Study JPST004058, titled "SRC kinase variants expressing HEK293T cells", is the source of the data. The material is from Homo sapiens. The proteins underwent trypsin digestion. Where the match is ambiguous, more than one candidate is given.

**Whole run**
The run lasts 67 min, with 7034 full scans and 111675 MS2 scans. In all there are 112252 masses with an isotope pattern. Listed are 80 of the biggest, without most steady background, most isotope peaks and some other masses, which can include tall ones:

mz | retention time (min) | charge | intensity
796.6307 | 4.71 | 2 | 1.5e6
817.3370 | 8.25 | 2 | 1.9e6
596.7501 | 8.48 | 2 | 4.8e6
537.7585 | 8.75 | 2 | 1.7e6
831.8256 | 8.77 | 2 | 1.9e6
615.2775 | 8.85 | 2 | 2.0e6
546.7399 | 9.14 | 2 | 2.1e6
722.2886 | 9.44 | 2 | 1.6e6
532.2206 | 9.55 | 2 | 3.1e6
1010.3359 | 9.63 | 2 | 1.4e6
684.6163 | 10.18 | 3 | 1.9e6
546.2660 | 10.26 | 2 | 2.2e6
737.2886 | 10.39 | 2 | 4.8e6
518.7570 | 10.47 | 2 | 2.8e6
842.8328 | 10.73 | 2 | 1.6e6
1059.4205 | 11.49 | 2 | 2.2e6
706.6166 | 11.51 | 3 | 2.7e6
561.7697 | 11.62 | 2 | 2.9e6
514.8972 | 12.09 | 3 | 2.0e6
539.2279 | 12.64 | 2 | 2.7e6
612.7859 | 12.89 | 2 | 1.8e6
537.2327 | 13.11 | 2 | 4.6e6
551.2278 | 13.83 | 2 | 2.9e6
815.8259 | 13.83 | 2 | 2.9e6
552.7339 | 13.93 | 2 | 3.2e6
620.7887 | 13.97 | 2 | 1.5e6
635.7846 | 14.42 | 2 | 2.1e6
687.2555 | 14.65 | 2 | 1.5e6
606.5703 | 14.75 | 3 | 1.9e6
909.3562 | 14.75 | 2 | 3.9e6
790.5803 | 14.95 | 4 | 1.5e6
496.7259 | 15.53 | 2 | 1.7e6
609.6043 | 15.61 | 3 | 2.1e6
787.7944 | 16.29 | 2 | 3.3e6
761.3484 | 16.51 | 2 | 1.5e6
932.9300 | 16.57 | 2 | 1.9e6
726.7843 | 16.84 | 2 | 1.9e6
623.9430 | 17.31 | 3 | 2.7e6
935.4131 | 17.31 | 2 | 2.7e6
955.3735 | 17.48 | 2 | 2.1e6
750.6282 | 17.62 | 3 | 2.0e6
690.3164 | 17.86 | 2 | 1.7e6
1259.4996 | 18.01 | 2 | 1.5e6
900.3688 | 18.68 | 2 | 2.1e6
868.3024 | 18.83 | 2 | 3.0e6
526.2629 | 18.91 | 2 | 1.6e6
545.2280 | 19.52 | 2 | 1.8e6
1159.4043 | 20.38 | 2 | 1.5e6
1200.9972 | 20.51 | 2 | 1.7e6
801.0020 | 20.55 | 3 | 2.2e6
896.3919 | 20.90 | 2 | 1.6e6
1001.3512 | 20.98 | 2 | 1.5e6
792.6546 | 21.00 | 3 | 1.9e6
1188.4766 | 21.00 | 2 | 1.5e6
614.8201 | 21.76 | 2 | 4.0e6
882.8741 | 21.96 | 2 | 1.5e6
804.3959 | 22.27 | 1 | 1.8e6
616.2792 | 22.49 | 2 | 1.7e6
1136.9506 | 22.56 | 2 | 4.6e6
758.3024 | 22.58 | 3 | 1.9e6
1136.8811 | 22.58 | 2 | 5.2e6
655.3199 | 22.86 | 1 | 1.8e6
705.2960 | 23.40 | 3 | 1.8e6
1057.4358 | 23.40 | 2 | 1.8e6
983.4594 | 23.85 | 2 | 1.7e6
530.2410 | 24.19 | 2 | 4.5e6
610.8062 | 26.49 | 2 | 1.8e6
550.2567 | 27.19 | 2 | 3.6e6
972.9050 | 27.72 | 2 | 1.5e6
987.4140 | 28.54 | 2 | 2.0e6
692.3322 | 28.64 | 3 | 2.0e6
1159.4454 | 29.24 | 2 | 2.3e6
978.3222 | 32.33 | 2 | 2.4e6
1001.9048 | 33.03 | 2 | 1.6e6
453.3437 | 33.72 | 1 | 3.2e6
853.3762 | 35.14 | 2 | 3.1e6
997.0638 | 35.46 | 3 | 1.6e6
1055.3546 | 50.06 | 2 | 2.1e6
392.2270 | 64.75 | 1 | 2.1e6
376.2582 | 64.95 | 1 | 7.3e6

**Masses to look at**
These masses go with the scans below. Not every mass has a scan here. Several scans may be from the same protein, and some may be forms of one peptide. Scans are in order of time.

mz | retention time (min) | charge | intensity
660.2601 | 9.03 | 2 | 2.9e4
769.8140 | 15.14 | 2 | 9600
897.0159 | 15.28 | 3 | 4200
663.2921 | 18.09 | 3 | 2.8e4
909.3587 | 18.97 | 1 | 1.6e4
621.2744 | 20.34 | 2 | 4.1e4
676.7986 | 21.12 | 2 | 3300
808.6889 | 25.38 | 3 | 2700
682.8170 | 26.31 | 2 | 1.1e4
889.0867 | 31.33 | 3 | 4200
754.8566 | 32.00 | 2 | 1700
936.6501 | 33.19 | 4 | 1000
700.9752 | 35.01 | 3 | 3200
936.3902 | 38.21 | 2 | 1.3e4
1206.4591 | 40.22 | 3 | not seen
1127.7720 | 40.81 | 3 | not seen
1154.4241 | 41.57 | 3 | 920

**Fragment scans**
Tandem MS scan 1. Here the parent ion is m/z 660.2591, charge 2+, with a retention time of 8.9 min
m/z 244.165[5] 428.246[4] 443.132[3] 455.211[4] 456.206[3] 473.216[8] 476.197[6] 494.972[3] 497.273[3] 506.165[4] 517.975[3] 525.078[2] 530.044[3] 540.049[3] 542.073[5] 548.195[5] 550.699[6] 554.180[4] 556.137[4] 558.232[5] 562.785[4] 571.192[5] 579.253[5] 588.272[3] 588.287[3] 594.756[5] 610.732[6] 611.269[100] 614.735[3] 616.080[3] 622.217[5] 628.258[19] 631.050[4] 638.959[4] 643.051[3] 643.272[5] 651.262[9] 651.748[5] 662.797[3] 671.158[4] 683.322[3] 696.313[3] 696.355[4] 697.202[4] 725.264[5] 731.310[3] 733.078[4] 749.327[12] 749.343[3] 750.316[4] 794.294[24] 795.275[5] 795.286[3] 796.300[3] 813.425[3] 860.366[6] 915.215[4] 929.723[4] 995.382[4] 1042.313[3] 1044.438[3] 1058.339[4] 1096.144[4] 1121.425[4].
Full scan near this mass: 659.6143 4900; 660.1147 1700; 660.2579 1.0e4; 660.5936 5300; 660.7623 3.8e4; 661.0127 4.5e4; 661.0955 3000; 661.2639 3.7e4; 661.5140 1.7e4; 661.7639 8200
Candidate: KM[Oxidation]S[Phospho]QPGS[Phospho]PSPK
Match probability: 99%
Protein: Chromodomain-helicase-DNA-binding protein 4 (CHD4, Q14839)
Peak annotations: y2 at 244.165, y4 at 428.246, b3 at 443.132, b4-H3PO4 at 473.216, y5-H3PO4 at 497.273, internal-PGS[Phospho]PS at 506.165, b4 at 571.192, p-H3PO4^2 at 611.269, p-CH4SO^2 at 628.258, p-H2O^2 at 651.262, p-NH3^2 at 651.748, b6 at 725.264, y7-H2O at 731.310, y7 at 749.327, b7-H3PO4 at 794.294, y8-NH3 at 860.366, b9-H2O at 1058.339

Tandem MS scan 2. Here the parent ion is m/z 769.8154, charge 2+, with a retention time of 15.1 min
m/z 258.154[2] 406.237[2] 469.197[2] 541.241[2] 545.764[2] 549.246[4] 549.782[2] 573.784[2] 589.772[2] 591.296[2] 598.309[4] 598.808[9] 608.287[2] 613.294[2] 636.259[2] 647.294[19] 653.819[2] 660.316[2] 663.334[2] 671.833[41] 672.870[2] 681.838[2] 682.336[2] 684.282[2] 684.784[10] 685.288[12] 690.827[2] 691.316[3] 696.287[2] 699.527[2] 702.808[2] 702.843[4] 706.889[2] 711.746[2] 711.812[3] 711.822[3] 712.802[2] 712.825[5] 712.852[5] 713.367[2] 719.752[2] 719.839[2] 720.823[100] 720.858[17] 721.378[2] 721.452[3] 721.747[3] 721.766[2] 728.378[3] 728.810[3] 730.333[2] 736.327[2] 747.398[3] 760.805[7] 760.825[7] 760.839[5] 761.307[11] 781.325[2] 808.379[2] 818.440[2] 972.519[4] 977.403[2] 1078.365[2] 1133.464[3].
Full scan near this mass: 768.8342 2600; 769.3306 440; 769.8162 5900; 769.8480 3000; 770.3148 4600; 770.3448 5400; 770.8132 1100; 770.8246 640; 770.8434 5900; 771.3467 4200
Candidate: RTLS[Phospho]NES[Phospho]EESVK
Match probability: 70%
Other candidates: RT[Phospho]LSNES[Phospho]EESVK - 10%; RTLS[Phospho]NESEES[Phospho]VK - 5%
The site of the modification is ambiguous.
Protein: Lysine-specific demethylase 2B (KDM2B, Q8NHM5)
Peak annotations (first sequence): b2 at 258.154, y5 at 591.296, y6-H3PO4 at 660.316, p-H3PO4^2 at 720.823, p-H2O^2 at 760.805, p-NH3^2 at 761.307, b6 at 781.325

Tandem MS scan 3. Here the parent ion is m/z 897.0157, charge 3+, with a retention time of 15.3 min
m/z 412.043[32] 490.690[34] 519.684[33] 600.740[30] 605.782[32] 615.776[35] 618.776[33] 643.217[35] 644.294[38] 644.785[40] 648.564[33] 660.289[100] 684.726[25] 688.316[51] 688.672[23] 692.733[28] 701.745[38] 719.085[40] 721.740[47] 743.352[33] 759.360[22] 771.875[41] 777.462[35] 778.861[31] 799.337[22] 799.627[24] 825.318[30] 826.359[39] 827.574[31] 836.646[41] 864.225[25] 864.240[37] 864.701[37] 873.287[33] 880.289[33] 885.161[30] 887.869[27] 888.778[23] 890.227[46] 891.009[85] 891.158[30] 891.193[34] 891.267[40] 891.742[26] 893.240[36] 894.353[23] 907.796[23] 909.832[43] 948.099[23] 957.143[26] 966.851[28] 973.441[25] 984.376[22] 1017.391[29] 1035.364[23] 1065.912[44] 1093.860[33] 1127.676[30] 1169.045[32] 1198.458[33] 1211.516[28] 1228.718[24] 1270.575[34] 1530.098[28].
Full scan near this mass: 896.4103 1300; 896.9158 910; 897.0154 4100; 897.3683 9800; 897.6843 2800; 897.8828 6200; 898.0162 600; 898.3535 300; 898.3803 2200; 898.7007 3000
Candidate: ESDHSRSS[Phospho]S[Phospho]PTAGPSTEGAEGPEEK
Match probability: 25%
Other candidates: ES[Phospho]DHSRSSS[Phospho]PTAGPSTEGAEGPEEK - 15%; ESDHS[Phospho]RSSS[Phospho]PTAGPSTEGAEGPEEK - 15%; ESDHSRS[Phospho]SS[Phospho]PTAGPSTEGAEGPEEK - 10%
The site of the modification is ambiguous.
Protein: Lysine-specific demethylase 2B (KDM2B, Q8NHM5), if the peptide is right
Peak annotations (first sequence): y12^2 at 615.776, y13^2 at 644.294, y6 at 688.316, b12-H2O^2 at 692.733, b12^2 at 701.745, b13-NH3^2 at 721.740, y7 at 759.360, y16^2 at 778.861, b7 at 799.337, p-H2O^3 at 891.009, b9-H3PO4 at 1035.364, b20^2 at 1065.912, b23-H2O^2 at 1198.458, y13-NH3 at 1270.575

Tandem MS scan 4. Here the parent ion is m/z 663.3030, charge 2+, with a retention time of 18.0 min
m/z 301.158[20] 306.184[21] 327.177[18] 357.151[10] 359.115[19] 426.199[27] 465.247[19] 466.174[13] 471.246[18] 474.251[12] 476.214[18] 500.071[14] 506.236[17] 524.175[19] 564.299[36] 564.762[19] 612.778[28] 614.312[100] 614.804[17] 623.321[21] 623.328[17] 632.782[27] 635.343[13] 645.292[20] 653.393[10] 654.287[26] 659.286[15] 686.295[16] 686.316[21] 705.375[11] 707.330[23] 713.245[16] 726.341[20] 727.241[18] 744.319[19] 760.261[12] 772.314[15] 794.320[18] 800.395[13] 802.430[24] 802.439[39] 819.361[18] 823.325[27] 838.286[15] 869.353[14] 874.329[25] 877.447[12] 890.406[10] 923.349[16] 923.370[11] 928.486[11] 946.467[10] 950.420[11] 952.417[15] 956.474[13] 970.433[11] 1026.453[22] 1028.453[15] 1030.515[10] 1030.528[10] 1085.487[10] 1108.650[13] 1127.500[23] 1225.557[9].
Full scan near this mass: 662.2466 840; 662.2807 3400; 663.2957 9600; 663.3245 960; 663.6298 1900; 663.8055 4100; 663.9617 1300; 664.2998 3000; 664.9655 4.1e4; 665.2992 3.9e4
Candidate: TPTGS[Phospho]PATEVSAK
Match probability: 90%
Protein: Lysine-specific demethylase 2B (KDM2B, Q8NHM5)
Peak annotations: b5-H3PO4 at 426.199, y9-H2O^2 at 476.214, b5 at 524.175, y12^2 at 612.778, p-H3PO4^2 at 614.312, y7 at 705.375, y8 at 802.430, y10 at 1026.453, y11 at 1127.500

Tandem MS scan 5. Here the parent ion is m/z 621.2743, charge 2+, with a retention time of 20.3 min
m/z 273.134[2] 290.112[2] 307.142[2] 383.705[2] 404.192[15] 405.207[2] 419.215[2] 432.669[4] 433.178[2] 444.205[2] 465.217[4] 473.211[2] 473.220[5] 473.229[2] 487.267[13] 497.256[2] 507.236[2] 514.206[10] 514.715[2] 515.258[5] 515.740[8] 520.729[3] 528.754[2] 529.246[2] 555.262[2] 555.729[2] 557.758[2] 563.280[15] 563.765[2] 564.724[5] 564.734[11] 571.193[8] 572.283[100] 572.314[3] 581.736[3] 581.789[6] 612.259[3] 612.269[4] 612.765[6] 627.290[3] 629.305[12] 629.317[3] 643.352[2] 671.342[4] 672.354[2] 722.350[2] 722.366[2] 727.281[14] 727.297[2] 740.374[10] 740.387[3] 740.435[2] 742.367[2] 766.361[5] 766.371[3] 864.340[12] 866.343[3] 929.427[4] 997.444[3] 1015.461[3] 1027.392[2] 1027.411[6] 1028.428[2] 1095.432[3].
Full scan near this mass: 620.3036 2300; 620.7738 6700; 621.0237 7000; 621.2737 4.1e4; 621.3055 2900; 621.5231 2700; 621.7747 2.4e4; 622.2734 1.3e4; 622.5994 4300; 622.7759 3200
Candidate: LTYHGVS[Phospho]PC[Carbamidomethyl]K
Match probability: 99%
Protein: E3 ubiquitin-protein ligase RNF14 (RNF14, Q9UBS8)
Peak annotations: y2-NH3 at 290.112, y2 at 307.142, y3 at 404.192, b8-H3PO4^2 at 419.215, y7^2 at 432.669, y8-H3PO4^2 at 465.217, y4-H3PO4 at 473.220, a4 at 487.267, b4-H2O at 497.256, y8^2 at 514.206, b4 at 515.258, y9-H3PO4^2 at 515.740, y9-H2O^2 at 555.729, y9^2 at 564.734, y4 at 571.193, b5 at 572.283, p-H2O^2 at 612.269, p-NH3^2 at 612.765, y6-H3PO4 at 629.305, a6 at 643.352, b6 at 671.342, y6 at 727.281, b7-H3PO4 at 740.374, y7-H3PO4 at 766.371, y7 at 864.340, y8-H3PO4 at 929.427, b9-H3PO4 at 997.444, y8 at 1027.411, b9 at 1095.432

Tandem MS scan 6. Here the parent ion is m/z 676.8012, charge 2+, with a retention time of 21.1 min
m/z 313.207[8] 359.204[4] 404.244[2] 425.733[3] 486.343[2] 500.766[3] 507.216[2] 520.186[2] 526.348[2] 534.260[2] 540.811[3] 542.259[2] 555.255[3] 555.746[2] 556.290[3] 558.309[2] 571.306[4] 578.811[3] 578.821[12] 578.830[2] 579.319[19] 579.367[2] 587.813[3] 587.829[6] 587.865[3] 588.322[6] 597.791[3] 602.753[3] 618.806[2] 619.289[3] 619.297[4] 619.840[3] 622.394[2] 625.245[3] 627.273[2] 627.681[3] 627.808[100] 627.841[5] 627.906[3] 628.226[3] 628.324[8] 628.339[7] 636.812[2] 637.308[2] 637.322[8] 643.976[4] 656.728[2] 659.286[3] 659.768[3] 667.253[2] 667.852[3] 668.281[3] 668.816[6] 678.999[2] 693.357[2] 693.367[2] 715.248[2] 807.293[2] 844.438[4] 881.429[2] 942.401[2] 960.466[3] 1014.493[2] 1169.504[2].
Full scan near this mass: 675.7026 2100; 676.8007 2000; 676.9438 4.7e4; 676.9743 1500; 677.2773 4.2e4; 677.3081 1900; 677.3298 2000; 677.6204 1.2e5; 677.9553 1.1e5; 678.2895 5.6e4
Candidate: no peptide assigned

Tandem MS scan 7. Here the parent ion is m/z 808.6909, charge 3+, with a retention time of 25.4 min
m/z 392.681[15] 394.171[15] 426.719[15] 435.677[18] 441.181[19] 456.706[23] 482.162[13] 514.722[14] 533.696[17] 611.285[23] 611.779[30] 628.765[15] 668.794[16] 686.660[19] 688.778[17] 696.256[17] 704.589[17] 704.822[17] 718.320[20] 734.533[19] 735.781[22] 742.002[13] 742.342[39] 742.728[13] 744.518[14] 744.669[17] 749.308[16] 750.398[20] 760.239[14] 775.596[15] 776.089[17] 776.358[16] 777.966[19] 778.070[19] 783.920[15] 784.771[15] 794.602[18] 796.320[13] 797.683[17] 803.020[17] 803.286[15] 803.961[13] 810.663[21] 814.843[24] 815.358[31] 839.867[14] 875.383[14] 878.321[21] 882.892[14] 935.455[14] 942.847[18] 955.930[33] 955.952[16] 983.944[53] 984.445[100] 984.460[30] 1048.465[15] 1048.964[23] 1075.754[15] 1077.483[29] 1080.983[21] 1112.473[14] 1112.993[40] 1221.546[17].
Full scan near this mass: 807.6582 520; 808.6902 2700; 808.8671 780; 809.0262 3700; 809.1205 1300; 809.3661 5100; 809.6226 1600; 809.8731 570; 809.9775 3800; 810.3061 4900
Candidate: EAAGEGPALYEDPPDQKTS[Phospho]PSGK
Match probability: 40%
Other candidates: EAAGEGPALYEDPPDQKT[Phospho]SPSGK - 5%
The site of the modification is ambiguous.
Protein: DNA repair nuclease/redox regulator APEX1 (APEX1, P27695), if the peptide is right
Peak annotations (first sequence): y7^2 at 392.681, y8^2 at 456.706, y11^2 at 611.285, y12^2 at 668.794, y20^3 at 718.320, p-NH3^3 at 803.020, y14^2 at 814.843, y18^2 at 983.944, y18^2 iso1 at 984.445, y19^2 at 1048.465, y19^2 iso1 at 1048.964, y21^2 at 1112.473, y11 at 1221.546

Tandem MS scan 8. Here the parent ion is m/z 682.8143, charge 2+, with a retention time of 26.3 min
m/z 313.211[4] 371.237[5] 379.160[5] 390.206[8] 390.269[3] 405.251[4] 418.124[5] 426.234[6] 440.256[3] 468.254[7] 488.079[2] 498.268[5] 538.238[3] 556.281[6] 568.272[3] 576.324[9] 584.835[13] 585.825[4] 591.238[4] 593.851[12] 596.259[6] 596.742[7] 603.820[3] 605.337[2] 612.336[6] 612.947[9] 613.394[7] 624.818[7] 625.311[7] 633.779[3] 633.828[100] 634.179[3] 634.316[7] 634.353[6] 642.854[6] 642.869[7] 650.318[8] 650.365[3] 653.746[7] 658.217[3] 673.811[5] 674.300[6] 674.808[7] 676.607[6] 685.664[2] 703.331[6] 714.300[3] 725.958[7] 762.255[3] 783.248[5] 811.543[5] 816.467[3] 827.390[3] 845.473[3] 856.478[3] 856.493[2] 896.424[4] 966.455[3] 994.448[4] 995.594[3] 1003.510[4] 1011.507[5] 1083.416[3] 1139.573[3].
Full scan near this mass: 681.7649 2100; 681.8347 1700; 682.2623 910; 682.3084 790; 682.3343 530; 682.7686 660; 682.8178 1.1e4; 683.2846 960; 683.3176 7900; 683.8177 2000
Candidate: RRS[Phospho]FSIS[Phospho]PVR
Match probability: 60%
Other candidates: RRSFS[Phospho]IS[Phospho]PVR - 30%
The site of the modification is ambiguous.
Protein: Protein SON (SON, P18583)
Peak annotations (first sequence): b2 at 313.211, y3 at 371.237, y4-H3PO4 at 440.256, y4 at 538.238, y9-NH3^2 at 596.259, p-H3PO4^2 at 633.828, p-H2O^2 at 673.811, p-NH3^2 at 674.300, p-NH3^2 iso1 at 674.808, b5 at 714.300, b6 at 827.390, b7-H3PO4 at 896.424

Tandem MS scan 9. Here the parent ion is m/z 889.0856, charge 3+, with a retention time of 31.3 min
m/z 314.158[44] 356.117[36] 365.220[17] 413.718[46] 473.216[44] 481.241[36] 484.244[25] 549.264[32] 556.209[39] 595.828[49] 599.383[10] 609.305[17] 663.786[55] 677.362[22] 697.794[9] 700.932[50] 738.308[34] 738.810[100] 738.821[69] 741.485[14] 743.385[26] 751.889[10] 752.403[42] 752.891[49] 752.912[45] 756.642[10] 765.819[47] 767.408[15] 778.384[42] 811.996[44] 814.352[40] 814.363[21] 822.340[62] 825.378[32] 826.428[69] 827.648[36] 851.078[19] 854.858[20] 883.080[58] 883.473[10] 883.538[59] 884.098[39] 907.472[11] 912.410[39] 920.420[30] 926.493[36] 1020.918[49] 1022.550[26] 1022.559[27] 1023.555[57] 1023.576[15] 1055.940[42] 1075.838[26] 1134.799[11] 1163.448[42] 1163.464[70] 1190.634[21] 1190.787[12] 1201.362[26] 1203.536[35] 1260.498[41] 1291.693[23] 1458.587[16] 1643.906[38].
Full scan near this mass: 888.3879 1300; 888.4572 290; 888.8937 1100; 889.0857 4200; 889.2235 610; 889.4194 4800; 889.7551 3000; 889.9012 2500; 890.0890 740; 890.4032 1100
Candidate: TPTPST[Phospho]PGDTQPNTPAPVPPAEDGIK
Match probability: 50%
Other candidates: TPTPSTPGDT[Phospho]QPNTPAPVPPAEDGIK - 15%; T[Phospho]PTPSTPGDTQPNTPAPVPPAEDGIK - 10%; TPTPS[Phospho]TPGDTQPNTPAPVPPAEDGIK - 5%
The site of the modification is ambiguous.
Protein: Chromodomain-helicase-DNA-binding protein 4 (CHD4, Q14839), if the peptide is right
Peak annotations (first sequence): internal-PAPV at 365.220, y8^2 at 413.718, internal-PNTPA at 481.241, b5 at 484.244, y12^2 at 595.828, y15-NH3^2 at 743.385, y15^2 at 751.889, y8 at 826.428, p-H2O^3 at 883.080, y9-H2O at 907.472, y10 at 1022.550, b11 at 1163.464, y12 at 1190.634, b12 at 1260.498, y13 at 1291.693, b14-NH3 at 1458.587

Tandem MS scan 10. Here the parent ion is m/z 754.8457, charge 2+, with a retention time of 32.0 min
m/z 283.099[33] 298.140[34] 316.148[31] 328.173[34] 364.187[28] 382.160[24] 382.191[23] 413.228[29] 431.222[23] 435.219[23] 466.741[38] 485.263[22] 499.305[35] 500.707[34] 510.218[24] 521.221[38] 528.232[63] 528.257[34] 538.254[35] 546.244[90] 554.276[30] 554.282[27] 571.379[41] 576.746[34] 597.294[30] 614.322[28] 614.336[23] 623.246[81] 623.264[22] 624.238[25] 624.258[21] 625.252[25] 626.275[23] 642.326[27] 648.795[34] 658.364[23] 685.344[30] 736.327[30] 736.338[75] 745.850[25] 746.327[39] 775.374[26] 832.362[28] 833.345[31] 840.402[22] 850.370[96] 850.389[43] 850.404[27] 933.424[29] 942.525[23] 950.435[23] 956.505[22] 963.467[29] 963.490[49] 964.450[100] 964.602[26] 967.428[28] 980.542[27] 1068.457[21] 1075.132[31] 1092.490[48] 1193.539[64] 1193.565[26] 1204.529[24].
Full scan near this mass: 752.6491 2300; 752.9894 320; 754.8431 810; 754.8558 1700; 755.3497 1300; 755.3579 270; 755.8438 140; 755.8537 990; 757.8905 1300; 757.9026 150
Candidate: DSLTEINLSDC[Carbamidomethyl]NK
Match probability: 99%
Protein: Lysine-specific demethylase 2B (KDM2B, Q8NHM5)
Peak annotations: b3-H2O at 298.140, b3 at 316.148, b5-H2O at 528.232, b5 at 546.244, y5 at 623.246, y6 at 736.327, p-H2O^2 at 745.850, p-NH3^2 at 746.327, y7-H2O at 832.362, y7-NH3 at 833.345, y7 at 850.370, y8 at 963.467, y9 at 1092.490, y10 at 1193.539

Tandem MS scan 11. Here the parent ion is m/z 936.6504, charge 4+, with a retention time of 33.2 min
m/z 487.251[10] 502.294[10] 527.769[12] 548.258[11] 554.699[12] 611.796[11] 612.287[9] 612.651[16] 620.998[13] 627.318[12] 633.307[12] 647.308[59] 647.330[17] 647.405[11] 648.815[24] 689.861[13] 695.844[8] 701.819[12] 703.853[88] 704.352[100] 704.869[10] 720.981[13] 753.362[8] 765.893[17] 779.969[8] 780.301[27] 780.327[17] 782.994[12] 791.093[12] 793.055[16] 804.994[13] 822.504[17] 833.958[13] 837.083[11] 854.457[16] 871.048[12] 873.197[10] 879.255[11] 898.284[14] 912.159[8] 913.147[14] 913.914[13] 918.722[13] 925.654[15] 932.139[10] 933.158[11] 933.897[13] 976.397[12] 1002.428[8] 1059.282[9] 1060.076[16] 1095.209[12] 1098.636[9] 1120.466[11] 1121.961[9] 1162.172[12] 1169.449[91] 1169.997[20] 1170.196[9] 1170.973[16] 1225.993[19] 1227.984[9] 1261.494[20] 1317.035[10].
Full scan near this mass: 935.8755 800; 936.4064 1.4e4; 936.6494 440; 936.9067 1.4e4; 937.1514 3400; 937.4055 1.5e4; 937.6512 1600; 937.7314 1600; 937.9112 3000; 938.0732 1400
Candidate: M[Oxidation]LPHAPGVQM[Oxidation]QAIPEDAIPEES[Phospho]GDEDEDDPDKR
Match probability: 60%
Protein: Histone deacetylase 1 (HDAC1, Q13547), if the peptide is right
Peak annotations: b11^2 at 611.796, b12^2 at 647.308, b13^2 at 703.853, b13^2 iso1 at 704.352, y20^3 at 779.969, p-H3PO4^4 at 912.159, p-H2O^4 at 932.139, y20-H3PO4^2 at 1120.466, y20^2 at 1169.449, y21^2 at 1225.993, y23-NH3^2 at 1317.035

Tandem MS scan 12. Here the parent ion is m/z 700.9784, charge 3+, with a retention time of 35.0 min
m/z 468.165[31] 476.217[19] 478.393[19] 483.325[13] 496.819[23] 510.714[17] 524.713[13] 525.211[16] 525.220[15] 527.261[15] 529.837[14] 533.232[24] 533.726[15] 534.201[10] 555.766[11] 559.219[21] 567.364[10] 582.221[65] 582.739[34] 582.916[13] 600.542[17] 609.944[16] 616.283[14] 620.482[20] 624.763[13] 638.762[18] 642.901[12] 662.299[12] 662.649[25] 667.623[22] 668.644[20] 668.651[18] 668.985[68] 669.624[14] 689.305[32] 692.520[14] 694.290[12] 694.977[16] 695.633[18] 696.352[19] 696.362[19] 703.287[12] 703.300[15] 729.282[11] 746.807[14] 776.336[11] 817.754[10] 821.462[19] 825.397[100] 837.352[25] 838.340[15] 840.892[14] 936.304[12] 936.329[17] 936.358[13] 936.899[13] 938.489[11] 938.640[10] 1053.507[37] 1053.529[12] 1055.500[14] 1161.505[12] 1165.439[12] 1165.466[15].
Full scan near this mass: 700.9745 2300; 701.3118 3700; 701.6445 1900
Candidate: TKS[Phospho]HDDGNIDLESDSFLK
Match probability: 55%
Other candidates: T[Phospho]KSHDDGNIDLESDSFLK - 35%
The site of the modification is ambiguous.
Protein: Protein SON (SON, P18583)
Peak annotations (first sequence): b8^2 at 468.165, b9^2 at 524.713, b9^2 iso1 at 525.211, b9^2 iso1 at 525.220, y9^2 at 527.261, b10-H3PO4^2 at 533.232, b4 at 534.201, b10^2 at 582.221, b11^2 at 638.762, b12-H2O^2 at 694.290, p-H2O^3 at 694.977, y6 at 696.352, b12^2 at 703.287, b13^2 at 746.807, y7 at 825.397, b8-H3PO4 at 837.352, y8 at 938.489, y9 at 1053.507

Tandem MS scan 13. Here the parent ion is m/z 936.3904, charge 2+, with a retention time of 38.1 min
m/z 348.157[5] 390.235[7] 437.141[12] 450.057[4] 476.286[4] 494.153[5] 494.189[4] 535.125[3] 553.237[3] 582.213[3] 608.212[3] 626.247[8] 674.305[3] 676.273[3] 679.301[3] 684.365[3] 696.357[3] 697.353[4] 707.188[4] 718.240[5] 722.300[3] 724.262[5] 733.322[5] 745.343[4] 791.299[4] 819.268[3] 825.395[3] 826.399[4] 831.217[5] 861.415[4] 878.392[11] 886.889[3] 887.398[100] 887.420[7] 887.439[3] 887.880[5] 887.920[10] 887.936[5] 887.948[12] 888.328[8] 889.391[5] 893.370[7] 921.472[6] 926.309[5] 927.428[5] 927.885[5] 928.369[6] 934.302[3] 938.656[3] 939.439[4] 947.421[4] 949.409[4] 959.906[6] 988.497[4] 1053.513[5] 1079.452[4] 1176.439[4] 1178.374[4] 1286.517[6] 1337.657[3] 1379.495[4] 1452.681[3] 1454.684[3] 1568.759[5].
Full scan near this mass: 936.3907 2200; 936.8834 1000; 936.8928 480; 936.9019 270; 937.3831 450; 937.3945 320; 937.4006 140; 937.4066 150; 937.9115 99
Candidate: S[Phospho]HDDGNIDLESDSFLK
Match probability: 99%
Protein: Protein SON (SON, P18583)
Peak annotations: y3-NH3 at 390.235, b4-H3PO4 at 437.141, y4-H2O at 476.286, b5-H3PO4 at 494.153, b4 at 535.125, b6-H3PO4 at 608.212, y6 at 696.357, b13-H2O^2 at 724.262, b7 at 819.268, y7 at 825.395, p-H3PO4^2 at 887.398, y8-NH3 at 921.472, p-NH3^2 at 927.885, b8 at 934.302, b9-H3PO4 at 949.409, y9 at 1053.513, b10 at 1176.439, y12 at 1337.657, y13 at 1452.681

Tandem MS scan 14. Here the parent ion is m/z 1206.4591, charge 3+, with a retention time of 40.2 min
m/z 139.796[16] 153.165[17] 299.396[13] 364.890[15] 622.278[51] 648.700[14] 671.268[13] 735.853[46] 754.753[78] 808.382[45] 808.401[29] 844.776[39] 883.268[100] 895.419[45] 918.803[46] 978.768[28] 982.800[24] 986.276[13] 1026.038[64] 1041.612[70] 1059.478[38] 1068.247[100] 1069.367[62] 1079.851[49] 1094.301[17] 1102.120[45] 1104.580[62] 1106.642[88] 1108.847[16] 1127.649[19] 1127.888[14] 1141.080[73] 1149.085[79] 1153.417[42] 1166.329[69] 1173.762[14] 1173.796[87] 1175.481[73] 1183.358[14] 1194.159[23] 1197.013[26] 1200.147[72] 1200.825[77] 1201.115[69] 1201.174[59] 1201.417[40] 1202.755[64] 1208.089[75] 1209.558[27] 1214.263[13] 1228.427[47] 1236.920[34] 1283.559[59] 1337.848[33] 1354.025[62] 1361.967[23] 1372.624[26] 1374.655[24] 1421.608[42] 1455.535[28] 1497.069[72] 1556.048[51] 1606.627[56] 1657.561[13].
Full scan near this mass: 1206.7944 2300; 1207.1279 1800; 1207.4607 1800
Candidate: RSS[Phospho]S[Phospho]EDDDLDVESDFDDASINSYSVSDGSTSR
Match probability: 25%
Other candidates: RS[Phospho]S[Phospho]SEDDDLDVESDFDDASINSYSVSDGSTSR - 20%; RS[Phospho]SS[Phospho]EDDDLDVESDFDDASINSYSVSDGSTSR - 20%
The site of the modification is ambiguous.
Protein: Chromodomain-helicase-DNA-binding protein 4 (CHD4, Q14839), if the peptide is right
Peak annotations (first sequence): y6 at 622.278, b12^2 at 754.753, y8 at 808.382, y9 at 895.419, b18^2 at 1079.851, p-H3PO4^3 at 1173.796, b21-NH3^2 at 1228.427, b21^2 at 1236.920, y24^2 at 1283.559, b23^2 at 1361.967, y13 at 1372.624, b27^2 at 1556.048

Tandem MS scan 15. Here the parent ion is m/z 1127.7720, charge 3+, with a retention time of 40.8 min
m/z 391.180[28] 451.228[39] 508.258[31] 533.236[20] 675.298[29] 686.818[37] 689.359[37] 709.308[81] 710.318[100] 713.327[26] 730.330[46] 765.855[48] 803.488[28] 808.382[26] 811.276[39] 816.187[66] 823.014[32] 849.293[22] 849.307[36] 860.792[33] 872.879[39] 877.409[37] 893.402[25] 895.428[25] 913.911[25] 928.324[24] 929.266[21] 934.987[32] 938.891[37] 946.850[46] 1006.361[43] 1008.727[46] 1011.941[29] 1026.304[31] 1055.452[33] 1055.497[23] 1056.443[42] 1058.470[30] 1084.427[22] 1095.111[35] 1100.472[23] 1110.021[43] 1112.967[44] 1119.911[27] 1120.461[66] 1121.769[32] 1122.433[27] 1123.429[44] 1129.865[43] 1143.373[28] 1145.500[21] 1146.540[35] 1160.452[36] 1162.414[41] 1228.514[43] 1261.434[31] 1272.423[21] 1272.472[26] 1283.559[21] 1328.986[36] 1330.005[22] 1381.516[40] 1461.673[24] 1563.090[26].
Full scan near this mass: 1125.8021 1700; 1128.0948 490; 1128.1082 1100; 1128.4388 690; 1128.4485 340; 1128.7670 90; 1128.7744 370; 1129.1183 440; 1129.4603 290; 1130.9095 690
Candidate: SSS[Phospho]EDDDLDVESDFDDASINSYSVSDGSTSR
Match probability: 35%
Other candidates: SS[Phospho]SEDDDLDVESDFDDASINSYSVSDGSTSR - 30%; S[Phospho]SSEDDDLDVESDFDDASINSYSVSDGSTSR - 20%
The site of the modification is ambiguous.
Protein: Chromodomain-helicase-DNA-binding protein 4 (CHD4, Q14839)
Peak annotations (first sequence): y13^2 at 686.818, y7 at 709.308, y14^2 at 730.330, y15^2 at 765.855, y8 at 808.382, b7 at 816.187, y9-H2O at 877.409, y9 at 895.428, b8 at 929.266, y19^2 at 1011.941, b9-H2O at 1026.304, y20^2 at 1055.452, y10 at 1058.470, p-H3PO4^3 at 1095.111, p-H2O^3 at 1121.769, b10 at 1143.373, y11 at 1145.500, b11 at 1272.423, y24^2 at 1283.559

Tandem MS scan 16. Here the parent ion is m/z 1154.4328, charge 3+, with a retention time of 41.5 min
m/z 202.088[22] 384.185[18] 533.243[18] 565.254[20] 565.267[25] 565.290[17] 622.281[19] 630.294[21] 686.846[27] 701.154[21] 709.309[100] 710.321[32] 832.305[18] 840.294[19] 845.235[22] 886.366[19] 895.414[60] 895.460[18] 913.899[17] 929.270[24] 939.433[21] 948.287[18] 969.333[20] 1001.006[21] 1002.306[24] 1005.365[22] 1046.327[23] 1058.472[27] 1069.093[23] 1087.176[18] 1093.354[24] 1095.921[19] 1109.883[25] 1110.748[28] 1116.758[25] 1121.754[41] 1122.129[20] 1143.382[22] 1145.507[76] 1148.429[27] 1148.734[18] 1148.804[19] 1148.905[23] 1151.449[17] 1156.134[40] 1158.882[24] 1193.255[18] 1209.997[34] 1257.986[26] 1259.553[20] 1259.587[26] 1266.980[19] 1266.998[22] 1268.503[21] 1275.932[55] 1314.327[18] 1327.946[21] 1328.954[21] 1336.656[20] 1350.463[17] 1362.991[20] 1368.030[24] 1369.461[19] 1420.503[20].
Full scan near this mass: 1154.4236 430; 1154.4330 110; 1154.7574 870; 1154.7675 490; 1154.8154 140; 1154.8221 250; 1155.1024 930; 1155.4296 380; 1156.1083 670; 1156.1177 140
Candidate: S[Phospho]SSEDDDLDVESDFDDAS[Phospho]INSYSVSDGSTSR
Match probability: 25%
Other candidates: SS[Phospho]SEDDDLDVESDFDDAS[Phospho]INSYSVSDGSTSR - 15%; SSS[Phospho]EDDDLDVESDFDDAS[Phospho]INSYSVSDGSTSR - 15%; S[Phospho]SSEDDDLDVES[Phospho]DFDDASINSYSVSDGSTSR - 10%
The site of the modification is ambiguous.
Protein: Chromodomain-helicase-DNA-binding protein 4 (CHD4, Q14839), if the peptide is right
Peak annotations (first sequence): y6 at 622.281, b6 at 701.154, y7 at 709.309, y9 at 895.414, b8 at 929.270, y10 at 1058.472, p-H3PO4^3 at 1121.754, b10 at 1143.382, y11 at 1145.507, p-H2O^3 at 1148.429, p-NH3^3 at 1148.734, y21-NH3^2 at 1151.449, y23-H2O^2 at 1257.986, y12 at 1259.553, y23^2 at 1266.998

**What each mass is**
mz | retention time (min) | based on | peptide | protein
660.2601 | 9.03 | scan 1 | KM[Oxidation]S[Phospho]QPGS[Phospho]PSPK | CHD4
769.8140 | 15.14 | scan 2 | RTLS[Phospho]NES[Phospho]EESVK (site uncertain) | KDM2B
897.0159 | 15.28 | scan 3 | ESDHSRSS[Phospho]S[Phospho]PTAGPSTEGAEGPEEK (only a guess) | KDM2B, if the peptide is right
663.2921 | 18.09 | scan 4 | TPTGS[Phospho]PATEVSAK | KDM2B
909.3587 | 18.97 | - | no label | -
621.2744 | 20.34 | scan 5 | LTYHGVS[Phospho]PC[Carbamidomethyl]K | RNF14
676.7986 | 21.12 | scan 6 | no label | -
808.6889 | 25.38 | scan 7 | EAAGEGPALYEDPPDQKTS[Phospho]PSGK (only a guess) | APEX1, if the peptide is right
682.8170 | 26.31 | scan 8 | RRS[Phospho]FSIS[Phospho]PVR (site uncertain) | SON
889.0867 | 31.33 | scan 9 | TPTPST[Phospho]PGDTQPNTPAPVPPAEDGIK (uncertain) | CHD4, if the peptide is right
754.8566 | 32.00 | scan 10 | DSLTEINLSDC[Carbamidomethyl]NK | KDM2B
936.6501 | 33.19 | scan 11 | M[Oxidation]LPHAPGVQM[Oxidation]QAIPEDAIPEES[Phospho]GDEDEDDPDKR (uncertain) | HDAC1, if the peptide is right
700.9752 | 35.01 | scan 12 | TKS[Phospho]HDDGNIDLESDSFLK (site uncertain) | SON
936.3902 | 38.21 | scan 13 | S[Phospho]HDDGNIDLESDSFLK | SON
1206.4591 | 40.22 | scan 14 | RSS[Phospho]S[Phospho]EDDDLDVESDFDDASINSYSVSDGSTSR (only a guess) | CHD4, if the peptide is right
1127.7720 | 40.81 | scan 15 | SSS[Phospho]EDDDLDVESDFDDASINSYSVSDGSTSR (site uncertain) | CHD4
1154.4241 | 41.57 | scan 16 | S[Phospho]SSEDDDLDVESDFDDAS[Phospho]INSYSVSDGSTSR (only a guess) | CHD4, if the peptide is right

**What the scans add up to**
- Scans 1 and 15: 2 peptides of Chromodomain-helicase-DNA-binding protein 4 (CHD4, Q14839). These scans cover residues 308-338 and 1529-1539 of its 1912 residues. Scans 9, 14 and 16 may belong here too.
- Scans 2, 4 and 10: 3 peptides of Lysine-specific demethylase 2B (KDM2B, Q8NHM5). These scans cover residues 471-482, 493-505 and 1268-1280 of its 1336 residues. Scan 3 may belong here too.
- Scans 8, 12 and 13: 3 peptides of Protein SON (SON, P18583). These scans cover residues 140-157 and 2007-2016 of its 2426 residues.